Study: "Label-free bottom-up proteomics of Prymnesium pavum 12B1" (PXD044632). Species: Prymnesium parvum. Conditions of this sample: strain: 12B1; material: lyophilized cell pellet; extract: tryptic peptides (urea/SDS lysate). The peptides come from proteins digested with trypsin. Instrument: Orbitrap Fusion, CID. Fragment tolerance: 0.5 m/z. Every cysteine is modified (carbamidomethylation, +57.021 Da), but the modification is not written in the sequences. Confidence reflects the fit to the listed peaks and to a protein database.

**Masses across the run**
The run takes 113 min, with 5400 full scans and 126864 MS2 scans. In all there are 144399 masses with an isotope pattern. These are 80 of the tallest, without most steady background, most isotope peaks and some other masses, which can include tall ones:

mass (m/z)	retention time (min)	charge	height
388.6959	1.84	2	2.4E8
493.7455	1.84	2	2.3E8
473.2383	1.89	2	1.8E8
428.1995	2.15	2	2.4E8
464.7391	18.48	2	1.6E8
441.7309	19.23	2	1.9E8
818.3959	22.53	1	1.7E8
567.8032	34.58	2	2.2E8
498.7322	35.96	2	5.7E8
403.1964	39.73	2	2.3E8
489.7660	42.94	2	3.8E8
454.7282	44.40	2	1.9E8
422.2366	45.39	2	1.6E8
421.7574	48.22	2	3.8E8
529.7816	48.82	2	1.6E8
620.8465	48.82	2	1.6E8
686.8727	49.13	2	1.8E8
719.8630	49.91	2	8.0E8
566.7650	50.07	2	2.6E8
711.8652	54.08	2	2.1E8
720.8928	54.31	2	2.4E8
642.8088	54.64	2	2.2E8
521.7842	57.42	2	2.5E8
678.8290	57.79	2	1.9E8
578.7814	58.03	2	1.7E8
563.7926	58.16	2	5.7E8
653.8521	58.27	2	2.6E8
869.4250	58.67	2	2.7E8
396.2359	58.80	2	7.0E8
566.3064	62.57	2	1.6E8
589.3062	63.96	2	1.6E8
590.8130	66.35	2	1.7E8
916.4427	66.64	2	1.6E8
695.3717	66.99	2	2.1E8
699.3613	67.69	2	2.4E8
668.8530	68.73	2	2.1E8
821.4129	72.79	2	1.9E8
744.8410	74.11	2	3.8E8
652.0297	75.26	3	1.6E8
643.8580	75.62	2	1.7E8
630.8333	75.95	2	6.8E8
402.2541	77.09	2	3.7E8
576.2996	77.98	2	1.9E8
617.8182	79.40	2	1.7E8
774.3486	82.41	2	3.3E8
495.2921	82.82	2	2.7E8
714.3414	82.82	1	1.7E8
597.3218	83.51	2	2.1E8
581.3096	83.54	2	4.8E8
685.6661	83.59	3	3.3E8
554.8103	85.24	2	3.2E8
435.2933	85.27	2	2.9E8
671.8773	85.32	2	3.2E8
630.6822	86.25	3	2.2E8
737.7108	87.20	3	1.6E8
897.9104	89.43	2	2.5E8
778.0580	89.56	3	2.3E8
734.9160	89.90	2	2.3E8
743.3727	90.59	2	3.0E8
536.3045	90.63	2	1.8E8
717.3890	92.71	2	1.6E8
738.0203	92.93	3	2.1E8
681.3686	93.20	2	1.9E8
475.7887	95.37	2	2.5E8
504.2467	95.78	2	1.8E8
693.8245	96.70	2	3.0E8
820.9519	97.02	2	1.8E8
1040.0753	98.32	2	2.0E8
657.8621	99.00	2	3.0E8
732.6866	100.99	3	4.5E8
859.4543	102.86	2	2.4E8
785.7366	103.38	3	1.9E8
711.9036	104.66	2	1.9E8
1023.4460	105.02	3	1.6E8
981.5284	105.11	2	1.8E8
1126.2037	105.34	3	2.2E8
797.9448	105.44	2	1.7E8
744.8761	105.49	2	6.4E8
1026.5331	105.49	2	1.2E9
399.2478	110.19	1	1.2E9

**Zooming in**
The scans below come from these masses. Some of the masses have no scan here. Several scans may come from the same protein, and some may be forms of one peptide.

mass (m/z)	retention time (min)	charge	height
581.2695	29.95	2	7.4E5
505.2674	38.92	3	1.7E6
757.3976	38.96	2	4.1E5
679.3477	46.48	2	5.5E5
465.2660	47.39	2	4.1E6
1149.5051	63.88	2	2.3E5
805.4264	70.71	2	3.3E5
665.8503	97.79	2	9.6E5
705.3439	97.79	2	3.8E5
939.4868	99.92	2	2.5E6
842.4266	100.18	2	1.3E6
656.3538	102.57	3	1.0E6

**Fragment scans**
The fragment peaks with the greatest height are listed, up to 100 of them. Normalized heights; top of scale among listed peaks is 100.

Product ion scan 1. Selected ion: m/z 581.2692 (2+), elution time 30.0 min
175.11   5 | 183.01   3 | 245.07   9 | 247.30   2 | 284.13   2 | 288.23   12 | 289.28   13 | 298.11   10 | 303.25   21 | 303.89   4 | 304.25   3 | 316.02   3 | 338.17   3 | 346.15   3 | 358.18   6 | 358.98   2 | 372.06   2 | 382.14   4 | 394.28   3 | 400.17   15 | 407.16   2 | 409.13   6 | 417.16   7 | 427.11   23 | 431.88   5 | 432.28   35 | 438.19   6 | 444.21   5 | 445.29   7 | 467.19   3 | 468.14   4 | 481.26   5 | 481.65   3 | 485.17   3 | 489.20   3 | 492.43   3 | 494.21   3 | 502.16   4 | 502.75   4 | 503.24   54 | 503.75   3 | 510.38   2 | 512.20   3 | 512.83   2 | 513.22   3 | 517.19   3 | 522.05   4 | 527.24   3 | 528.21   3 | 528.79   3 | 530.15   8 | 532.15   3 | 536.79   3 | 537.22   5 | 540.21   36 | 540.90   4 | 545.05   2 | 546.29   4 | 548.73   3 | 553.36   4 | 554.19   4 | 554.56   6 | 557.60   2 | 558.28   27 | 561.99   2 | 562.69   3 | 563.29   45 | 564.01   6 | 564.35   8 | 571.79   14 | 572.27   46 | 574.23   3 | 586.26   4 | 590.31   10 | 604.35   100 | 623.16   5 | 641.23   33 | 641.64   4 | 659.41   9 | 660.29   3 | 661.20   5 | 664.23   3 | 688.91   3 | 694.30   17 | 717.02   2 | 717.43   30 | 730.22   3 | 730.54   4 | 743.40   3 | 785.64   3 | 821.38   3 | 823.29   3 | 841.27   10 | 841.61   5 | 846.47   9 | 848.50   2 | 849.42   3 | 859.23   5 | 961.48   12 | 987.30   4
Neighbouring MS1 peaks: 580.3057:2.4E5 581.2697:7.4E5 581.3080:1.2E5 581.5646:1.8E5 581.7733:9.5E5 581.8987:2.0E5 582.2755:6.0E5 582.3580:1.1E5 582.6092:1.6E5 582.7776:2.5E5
Likeliest peptide: EADELTAEQR (99%)
Fragment annotation:
175.11: y1
303.25: y2
432.28: y3
503.24: y4
604.35: y5
717.43: y6
846.47: y7
961.48: y8
445.29: b4
558.28: b5
659.41: b6
298.11: b3-H2O
427.11: b4-H2O
540.21: b5-H2O
641.23: b6-H2O
288.23: a3
417.16: a4
572.27: precursor-H2O(2+)
660.29: b6 isotope

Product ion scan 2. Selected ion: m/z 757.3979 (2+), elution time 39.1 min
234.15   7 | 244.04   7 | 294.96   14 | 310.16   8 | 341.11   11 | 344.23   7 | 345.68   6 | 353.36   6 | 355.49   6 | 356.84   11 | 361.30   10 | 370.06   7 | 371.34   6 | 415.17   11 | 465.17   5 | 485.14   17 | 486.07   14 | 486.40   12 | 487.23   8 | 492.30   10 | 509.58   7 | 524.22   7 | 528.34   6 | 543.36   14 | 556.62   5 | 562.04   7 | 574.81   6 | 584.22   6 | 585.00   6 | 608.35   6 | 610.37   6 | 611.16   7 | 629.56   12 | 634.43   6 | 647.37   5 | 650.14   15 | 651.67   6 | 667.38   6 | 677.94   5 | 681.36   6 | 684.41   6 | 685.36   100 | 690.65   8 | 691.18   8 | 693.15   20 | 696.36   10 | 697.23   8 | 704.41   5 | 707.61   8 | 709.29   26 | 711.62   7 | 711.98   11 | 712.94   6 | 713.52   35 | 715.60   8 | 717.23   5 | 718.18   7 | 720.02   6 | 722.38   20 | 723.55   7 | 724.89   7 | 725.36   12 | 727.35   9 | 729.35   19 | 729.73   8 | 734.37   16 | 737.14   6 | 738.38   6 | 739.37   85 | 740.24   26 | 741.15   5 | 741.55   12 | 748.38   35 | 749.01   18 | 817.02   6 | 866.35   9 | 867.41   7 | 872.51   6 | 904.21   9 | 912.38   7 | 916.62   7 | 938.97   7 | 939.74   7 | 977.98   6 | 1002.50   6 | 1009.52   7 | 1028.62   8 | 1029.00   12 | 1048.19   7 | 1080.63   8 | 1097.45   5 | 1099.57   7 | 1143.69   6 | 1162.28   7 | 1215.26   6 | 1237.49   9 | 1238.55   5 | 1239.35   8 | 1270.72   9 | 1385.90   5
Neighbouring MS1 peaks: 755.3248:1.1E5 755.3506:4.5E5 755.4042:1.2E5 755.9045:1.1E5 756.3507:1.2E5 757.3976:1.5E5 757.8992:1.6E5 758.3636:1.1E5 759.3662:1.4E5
Likeliest peptide: RVDDGTTAAVIGNPK (99%)
Fragment annotation:
415.17: y4
528.34: y5
1028.62: y11
1143.69: y12
371.34: b3
486.40: b4
543.36: b5
1099.57: b11
1270.72: b13
610.37: y6-NH3
353.36: b3-H2O
727.35: b7-H2O
748.38: precursor-H2O(2+)

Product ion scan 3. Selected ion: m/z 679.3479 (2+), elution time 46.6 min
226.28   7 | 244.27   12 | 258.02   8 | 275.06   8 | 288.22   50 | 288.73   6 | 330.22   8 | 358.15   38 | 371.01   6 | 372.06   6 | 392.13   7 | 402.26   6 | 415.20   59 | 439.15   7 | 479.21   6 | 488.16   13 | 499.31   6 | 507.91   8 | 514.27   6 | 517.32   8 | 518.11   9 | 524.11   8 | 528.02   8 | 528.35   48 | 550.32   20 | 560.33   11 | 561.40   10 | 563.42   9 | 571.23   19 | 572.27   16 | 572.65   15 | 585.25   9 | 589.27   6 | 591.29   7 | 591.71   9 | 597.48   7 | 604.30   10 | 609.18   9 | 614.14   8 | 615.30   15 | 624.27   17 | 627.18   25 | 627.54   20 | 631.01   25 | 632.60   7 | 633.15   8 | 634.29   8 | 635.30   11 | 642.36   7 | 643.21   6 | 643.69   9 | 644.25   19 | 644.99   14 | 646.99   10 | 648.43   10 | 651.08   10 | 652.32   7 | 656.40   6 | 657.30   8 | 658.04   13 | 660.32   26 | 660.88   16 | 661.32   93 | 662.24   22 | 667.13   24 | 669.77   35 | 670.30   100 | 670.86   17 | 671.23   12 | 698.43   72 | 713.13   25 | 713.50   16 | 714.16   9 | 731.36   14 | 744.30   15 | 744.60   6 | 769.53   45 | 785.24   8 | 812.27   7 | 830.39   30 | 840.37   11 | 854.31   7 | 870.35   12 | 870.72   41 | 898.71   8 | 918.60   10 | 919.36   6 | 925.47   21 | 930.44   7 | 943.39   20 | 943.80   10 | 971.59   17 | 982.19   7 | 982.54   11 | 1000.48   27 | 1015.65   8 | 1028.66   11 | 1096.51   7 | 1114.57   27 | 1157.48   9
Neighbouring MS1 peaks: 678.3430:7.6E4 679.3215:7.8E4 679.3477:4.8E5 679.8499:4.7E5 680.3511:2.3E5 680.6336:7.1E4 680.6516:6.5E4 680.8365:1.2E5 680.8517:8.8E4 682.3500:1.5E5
Relative to scan 2, the neutral mass is about 156.10 Da lighter. Shared peaks include that scan's y4, y5 and y11. Shifted by that mass: scan 2's b4 to 330.22 (b3 here), b11 to 943.39 (b10 here), b13 to 1114.57 (b12 here).
Likeliest peptide: VDDGTTAAVIGNPK (99%)
Fragment annotation:
244.27: y2
358.15: y3
415.20: y4
528.35: y5
627.54: y6
698.43: y7
769.53: y8
870.72: y9
971.59: y10
1028.66: y11
330.22: b3
488.16: b5
589.27: b6
660.32: b7
731.36: b8
830.39: b9
943.39: b10
1000.48: b11
1114.57: b12
571.23: b6-H2O
642.36: b7-H2O
925.47: b10-H2O
982.54: b11-H2O
1096.51: b12-H2O
670.30: precursor-H2O(2+)

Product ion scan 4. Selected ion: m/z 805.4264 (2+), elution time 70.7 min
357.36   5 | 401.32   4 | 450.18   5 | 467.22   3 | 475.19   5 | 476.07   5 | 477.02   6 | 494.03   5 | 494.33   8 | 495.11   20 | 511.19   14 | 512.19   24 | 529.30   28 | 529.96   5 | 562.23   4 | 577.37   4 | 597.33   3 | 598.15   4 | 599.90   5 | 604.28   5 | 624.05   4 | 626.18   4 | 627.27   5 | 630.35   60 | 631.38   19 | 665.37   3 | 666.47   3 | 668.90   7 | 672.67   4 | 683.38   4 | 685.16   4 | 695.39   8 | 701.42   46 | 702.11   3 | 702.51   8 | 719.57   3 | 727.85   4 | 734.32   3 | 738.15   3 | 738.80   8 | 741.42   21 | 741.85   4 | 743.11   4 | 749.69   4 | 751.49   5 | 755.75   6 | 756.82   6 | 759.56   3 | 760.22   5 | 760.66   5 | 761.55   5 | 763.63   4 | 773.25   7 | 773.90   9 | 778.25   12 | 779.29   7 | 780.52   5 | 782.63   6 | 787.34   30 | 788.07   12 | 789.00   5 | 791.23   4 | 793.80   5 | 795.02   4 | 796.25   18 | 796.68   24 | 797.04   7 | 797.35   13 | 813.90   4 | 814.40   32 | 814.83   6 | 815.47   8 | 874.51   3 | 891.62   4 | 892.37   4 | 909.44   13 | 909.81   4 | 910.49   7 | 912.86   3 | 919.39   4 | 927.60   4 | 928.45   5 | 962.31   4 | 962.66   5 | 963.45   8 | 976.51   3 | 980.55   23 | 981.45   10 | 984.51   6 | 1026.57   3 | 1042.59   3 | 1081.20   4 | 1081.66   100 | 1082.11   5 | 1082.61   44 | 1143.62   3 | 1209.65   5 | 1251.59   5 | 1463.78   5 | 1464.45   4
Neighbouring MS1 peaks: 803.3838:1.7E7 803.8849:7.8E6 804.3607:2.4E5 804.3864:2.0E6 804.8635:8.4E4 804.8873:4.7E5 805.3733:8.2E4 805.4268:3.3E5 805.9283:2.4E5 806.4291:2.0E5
Likeliest peptide: AGGTNQPGILAPSDALK (99%)
Fragment annotation:
630.35: y6
701.42: y7
814.40: y8
927.60: y9
984.51: y10
1081.66: y11
1209.65: y12
741.42: y15(2+)
401.32: b5
529.30: b6
909.44: b10
980.55: b11
511.19: b6-H2O
512.19: b6-NH3
665.37: b8-H2O
963.45: b11-NH3
796.68: precursor-H2O(2+)
631.38: y6 isotope
981.45: b11 isotope

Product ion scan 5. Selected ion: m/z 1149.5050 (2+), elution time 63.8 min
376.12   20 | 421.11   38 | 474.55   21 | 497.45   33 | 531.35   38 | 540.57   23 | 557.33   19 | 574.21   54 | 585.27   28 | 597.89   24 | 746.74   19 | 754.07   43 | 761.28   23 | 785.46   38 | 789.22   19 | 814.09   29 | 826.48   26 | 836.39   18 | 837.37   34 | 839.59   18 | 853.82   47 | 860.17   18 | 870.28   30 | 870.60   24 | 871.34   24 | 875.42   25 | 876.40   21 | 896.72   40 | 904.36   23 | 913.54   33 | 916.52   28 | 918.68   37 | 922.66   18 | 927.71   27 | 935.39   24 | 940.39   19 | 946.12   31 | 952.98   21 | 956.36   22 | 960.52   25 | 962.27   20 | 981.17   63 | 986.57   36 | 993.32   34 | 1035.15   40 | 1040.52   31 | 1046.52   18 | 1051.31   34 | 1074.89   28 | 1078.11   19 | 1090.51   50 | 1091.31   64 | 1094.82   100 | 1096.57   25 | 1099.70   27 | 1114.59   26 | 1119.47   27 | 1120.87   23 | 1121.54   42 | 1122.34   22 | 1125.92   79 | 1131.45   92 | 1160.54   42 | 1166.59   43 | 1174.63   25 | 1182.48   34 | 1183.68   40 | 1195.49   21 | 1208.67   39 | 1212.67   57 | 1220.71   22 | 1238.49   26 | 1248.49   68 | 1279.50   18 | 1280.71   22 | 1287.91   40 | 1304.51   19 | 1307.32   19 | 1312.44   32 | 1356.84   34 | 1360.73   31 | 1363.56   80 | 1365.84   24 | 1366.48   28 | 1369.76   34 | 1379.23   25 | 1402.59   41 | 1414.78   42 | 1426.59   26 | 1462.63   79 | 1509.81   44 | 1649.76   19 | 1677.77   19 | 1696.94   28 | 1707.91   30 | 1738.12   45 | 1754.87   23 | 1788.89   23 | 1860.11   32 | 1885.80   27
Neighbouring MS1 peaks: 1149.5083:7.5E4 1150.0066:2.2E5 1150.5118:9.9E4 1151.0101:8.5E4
Likeliest peptide: AQVNPYYVDASADDSQPTDNK (99%)
Fragment annotation:
376.12: y3
574.21: y5
904.36: y8
1090.51: y10
1248.49: y12
1363.56: y13
1462.63: y14
1788.89: y16
1885.80: y17
836.39: b7
935.39: b8
1121.54: b10
1208.67: b11
1279.50: b12
557.33: y5-NH3
1122.34: b10 isotope

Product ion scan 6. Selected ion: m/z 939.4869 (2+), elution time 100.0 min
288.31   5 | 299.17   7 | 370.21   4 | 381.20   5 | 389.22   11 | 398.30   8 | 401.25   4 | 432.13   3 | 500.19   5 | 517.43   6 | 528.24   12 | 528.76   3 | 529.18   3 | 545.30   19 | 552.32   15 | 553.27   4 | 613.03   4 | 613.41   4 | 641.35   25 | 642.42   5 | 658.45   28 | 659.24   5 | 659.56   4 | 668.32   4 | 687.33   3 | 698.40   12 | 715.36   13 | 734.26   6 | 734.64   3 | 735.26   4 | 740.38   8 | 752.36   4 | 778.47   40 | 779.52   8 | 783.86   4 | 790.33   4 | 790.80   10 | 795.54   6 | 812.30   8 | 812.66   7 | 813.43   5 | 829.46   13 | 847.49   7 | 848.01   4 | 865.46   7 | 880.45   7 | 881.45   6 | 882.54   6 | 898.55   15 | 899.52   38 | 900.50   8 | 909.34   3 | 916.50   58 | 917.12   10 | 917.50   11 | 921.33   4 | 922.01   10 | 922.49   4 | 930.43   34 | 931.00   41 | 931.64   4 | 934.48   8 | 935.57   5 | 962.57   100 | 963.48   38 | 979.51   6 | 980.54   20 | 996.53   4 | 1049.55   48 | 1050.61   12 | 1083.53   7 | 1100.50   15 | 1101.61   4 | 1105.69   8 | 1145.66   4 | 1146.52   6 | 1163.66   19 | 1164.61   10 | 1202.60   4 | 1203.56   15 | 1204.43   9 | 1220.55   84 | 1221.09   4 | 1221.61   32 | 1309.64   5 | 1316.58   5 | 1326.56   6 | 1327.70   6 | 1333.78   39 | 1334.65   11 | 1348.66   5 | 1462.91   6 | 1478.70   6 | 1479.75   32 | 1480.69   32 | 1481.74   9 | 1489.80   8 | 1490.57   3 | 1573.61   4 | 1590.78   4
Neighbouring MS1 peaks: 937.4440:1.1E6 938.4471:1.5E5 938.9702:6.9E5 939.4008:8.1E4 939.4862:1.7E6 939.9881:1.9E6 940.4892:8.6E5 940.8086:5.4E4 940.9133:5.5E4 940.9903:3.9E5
Likeliest peptide: ALNVFLGNSPSPEYTLR (99%)
Fragment annotation:
288.31: y2
389.22: y3
552.32: y4
778.47: y6
865.46: y7
962.57: y8
1049.55: y9
1163.66: y10
1220.55: y11
1333.78: y12
790.80: y14(2+)
299.17: b3
398.30: b4
545.30: b5
658.45: b6
715.36: b7
829.46: b8
916.50: b9
1100.50: b11
1326.56: b13
1489.80: b14
1590.78: b15
1145.66: y10-H2O
1146.52: y10-NH3
1202.60: y11-H2O
1203.56: y11-NH3
1316.58: y12-NH3
381.20: b4-NH3
528.24: b5-NH3
641.35: b6-NH3
698.40: b7-NH3
898.55: b9-H2O
899.52: b9-NH3
996.53: b10-NH3
1083.53: b11-NH3
1309.64: b13-NH3
370.21: a4
930.43: precursor-H2O(2+)
553.27: y4 isotope
642.42: b6-NH3 isotope
779.52: y6 isotope
900.50: b9-NH3 isotope
963.48: y8 isotope
1050.61: y9 isotope
1101.61: b11 isotope
1164.61: y10 isotope
1204.43: y11-NH3 isotope
1327.70: b13 isotope
1334.65: y12 isotope

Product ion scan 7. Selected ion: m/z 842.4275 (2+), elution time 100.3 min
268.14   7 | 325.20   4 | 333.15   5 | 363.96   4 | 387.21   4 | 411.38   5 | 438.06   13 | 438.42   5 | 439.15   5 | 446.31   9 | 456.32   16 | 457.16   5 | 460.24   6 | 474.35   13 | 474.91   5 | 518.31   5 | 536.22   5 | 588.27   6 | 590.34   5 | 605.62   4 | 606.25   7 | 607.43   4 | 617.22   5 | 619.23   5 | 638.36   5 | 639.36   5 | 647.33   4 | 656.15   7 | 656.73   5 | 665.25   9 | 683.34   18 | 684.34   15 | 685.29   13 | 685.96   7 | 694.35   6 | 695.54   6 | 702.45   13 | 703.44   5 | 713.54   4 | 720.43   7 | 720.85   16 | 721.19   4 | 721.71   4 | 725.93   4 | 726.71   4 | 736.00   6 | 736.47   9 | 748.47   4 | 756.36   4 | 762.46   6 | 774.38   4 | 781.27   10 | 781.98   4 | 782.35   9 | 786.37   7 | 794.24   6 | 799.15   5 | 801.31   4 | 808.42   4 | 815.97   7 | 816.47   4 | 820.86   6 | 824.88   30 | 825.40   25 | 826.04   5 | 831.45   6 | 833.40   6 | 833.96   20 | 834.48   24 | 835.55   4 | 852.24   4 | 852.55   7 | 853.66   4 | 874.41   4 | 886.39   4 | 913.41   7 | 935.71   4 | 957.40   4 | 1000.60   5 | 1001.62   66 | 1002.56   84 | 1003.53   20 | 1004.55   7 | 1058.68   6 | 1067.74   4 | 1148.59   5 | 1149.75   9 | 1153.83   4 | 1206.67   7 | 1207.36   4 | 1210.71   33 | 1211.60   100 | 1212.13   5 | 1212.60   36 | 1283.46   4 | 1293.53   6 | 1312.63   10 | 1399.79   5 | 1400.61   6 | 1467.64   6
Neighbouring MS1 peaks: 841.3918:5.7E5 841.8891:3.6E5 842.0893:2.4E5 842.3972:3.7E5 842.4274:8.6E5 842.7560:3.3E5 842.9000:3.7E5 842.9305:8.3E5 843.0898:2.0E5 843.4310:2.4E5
Likeliest peptide: ITASTPNFASTFLDAK (80%); else something unlisted (20%)
Fragment annotation:
333.15: y3
446.31: y4
694.35: y6
781.27: y7
852.55: y8
1210.71: y11
474.35: b5
268.14: b3-H2O
456.32: b5-H2O
886.39: b9-NH3
457.16: b5-H2O isotope
853.66: y8 isotope

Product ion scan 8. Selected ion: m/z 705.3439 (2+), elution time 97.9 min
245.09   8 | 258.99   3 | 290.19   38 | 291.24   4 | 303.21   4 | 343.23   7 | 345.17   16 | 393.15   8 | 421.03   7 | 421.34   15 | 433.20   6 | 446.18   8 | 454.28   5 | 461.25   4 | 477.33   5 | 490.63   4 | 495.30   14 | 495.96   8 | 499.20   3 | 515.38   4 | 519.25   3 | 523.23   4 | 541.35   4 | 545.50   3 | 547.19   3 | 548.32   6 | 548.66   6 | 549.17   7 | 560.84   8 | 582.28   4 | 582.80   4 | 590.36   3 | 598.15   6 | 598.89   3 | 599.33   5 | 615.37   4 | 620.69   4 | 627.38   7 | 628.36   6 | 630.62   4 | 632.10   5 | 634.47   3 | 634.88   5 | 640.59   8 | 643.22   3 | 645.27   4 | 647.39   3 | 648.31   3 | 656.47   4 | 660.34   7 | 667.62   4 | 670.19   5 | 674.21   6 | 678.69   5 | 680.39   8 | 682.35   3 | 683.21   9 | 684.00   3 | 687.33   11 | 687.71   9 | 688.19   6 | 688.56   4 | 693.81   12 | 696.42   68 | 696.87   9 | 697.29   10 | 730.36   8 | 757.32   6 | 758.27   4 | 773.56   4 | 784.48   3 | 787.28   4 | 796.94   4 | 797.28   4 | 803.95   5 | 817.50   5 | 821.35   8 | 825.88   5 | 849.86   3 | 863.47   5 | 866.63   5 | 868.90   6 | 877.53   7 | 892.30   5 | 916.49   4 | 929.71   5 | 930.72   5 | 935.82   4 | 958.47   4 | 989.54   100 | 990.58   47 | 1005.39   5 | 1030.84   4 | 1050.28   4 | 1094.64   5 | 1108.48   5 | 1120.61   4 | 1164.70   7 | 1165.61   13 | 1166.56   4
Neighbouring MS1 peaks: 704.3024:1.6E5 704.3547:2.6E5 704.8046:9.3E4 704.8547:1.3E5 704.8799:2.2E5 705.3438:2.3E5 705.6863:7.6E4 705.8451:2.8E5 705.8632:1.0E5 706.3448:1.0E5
Likeliest peptide: AAFMPAFEELQR (95%)
Fragment annotation:
303.21: y2
821.35: y6
989.54: y8
495.30: y8(2+)
1120.61: y9
560.84: y9(2+)
290.19: b3
421.34: b4
696.42: precursor-H2O(2+)
990.58: y8 isotope

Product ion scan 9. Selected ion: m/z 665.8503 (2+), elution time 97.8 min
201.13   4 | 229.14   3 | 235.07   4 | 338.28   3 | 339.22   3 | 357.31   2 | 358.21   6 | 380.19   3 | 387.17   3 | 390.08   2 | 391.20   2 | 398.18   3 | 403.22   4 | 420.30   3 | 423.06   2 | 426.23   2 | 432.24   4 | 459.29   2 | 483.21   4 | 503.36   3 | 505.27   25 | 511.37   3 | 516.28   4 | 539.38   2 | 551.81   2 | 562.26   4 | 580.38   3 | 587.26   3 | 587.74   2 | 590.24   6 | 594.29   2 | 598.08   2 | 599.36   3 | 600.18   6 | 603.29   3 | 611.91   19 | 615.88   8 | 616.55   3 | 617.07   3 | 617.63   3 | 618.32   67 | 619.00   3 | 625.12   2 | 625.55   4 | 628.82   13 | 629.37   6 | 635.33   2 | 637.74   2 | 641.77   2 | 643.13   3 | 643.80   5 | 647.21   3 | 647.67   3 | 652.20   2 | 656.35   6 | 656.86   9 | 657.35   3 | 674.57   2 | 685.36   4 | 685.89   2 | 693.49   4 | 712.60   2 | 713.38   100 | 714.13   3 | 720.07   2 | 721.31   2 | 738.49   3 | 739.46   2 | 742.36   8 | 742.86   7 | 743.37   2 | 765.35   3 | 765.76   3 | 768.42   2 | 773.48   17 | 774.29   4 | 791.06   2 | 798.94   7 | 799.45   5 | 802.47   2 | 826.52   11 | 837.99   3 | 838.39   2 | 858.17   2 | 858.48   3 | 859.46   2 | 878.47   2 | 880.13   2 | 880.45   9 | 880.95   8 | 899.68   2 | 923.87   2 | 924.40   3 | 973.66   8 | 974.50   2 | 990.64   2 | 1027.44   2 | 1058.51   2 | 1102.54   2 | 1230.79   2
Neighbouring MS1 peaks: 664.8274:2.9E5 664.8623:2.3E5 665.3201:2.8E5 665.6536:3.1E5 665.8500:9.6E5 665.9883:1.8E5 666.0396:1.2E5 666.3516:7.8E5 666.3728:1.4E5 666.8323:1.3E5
Likeliest peptide: DIEFIPLAQER (99%)
Fragment annotation:
432.24: y3
503.36: y4
713.38: y6
826.52: y7
973.66: y8
1102.54: y9
229.14: b2
358.21: b3
505.27: b4
618.32: b5
201.13: a2
656.86: precursor-H2O(2+)
974.50: y8 isotope

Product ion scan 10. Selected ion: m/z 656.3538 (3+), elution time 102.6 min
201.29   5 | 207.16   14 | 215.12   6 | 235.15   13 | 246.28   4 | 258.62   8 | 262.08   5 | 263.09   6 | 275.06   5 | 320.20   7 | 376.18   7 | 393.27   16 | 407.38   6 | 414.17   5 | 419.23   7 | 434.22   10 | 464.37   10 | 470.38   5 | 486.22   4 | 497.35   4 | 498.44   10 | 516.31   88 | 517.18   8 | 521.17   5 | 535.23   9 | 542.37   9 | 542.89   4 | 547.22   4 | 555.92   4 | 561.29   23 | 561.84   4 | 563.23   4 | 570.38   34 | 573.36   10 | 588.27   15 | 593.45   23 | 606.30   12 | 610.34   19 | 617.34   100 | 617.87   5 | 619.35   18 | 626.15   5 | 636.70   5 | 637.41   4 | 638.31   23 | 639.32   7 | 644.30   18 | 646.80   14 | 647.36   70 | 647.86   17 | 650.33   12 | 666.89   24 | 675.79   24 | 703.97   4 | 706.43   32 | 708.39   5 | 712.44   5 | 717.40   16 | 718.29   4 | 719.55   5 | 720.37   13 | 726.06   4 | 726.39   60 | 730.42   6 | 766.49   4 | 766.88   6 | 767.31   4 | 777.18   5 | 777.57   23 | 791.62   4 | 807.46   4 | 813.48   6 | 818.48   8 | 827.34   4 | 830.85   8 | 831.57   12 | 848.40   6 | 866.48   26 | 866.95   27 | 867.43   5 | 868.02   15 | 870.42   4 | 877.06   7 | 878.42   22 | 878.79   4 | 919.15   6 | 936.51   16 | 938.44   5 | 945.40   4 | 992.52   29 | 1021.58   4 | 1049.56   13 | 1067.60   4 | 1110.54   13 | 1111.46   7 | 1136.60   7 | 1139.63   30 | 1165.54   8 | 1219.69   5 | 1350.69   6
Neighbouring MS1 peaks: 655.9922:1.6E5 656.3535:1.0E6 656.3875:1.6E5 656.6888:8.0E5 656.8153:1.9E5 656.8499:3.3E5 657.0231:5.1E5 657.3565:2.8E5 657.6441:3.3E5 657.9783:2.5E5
Likeliest peptide: TLVAIGTHDLDTLTPPFR (99%)
Fragment annotation:
419.23: y3
516.31: y4
617.34: y5
730.42: y6
831.57: y7
588.27: y10(2+)
706.43: y12(2+)
877.06: y16(2+)
215.12: b2
498.44: b5
1021.58: b10
1136.60: b11
619.35: b12(2+)
1350.69: b13
675.79: b13(2+)
726.39: b14(2+)
712.44: y6-H2O
813.48: y7-H2O
647.36: y11-H2O(2+)
638.31: b7-H2O
610.34: b12-H2O(2+)
666.89: b13-H2O(2+)
717.40: b14-H2O(2+)
650.33: precursor-H2O(3+)
517.18: y4 isotope
639.32: b7-H2O isotope

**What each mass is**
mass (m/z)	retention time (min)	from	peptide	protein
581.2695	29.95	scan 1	EADELTAEQR	Transient receptor potential cation channel subfamily M member 2 (A0AB34IJ05)
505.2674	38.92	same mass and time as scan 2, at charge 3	RVDDGTTAAVIGNPK	phenylalanine--tRNA ligase (A0AB34JN91)
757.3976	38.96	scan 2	RVDDGTTAAVIGNPK	phenylalanine--tRNA ligase (A0AB34JN91)
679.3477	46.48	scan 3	VDDGTTAAVIGNPK	phenylalanine--tRNA ligase (A0AB34JN91)
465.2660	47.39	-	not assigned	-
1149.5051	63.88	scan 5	AQVNPYYVDASADDSQPTDNK	Transient receptor potential cation channel subfamily M member 2 (A0AB34IJ05)
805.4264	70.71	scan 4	AGGTNQPGILAPSDALK	Transient receptor potential cation channel subfamily M member 2 (A0AB34IJ05)
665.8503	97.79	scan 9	DIEFIPLAQER	phenylalanine--tRNA ligase (A0AB34JN91)
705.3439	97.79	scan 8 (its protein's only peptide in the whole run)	AAFMPAFEELQR	Uncharacterized protein (A0AB34IU72) (rests on one peptide)
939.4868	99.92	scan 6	ALNVFLGNSPSPEYTLR	phenylalanine--tRNA ligase (A0AB34JN91)
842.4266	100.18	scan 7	ITASTPNFASTFLDAK (uncertain)	Transient receptor potential cation channel subfamily M member 2 (A0AB34IJ05), if the peptide is right
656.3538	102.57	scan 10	TLVAIGTHDLDTLTPPFR	phenylalanine--tRNA ligase (A0AB34JN91)

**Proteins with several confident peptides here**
- Scans 1, 4 and 5: 3 peptides of Transient receptor potential cation channel subfamily M member 2 (AB1Y20_012645, A0AB34IJ05). These scans cover residues 10-19, 729-745 and 1117-1137 of its 1287 residues. Scan 7 may belong here too.
- Scans 2, 3, 6, 9 and 10: 5 peptides of phenylalanine--tRNA ligase (AB1Y20_021798, A0AB34JN91). These scans cover residues 80-96, 153-170, 178-188 and 439-453 of its 598 residues.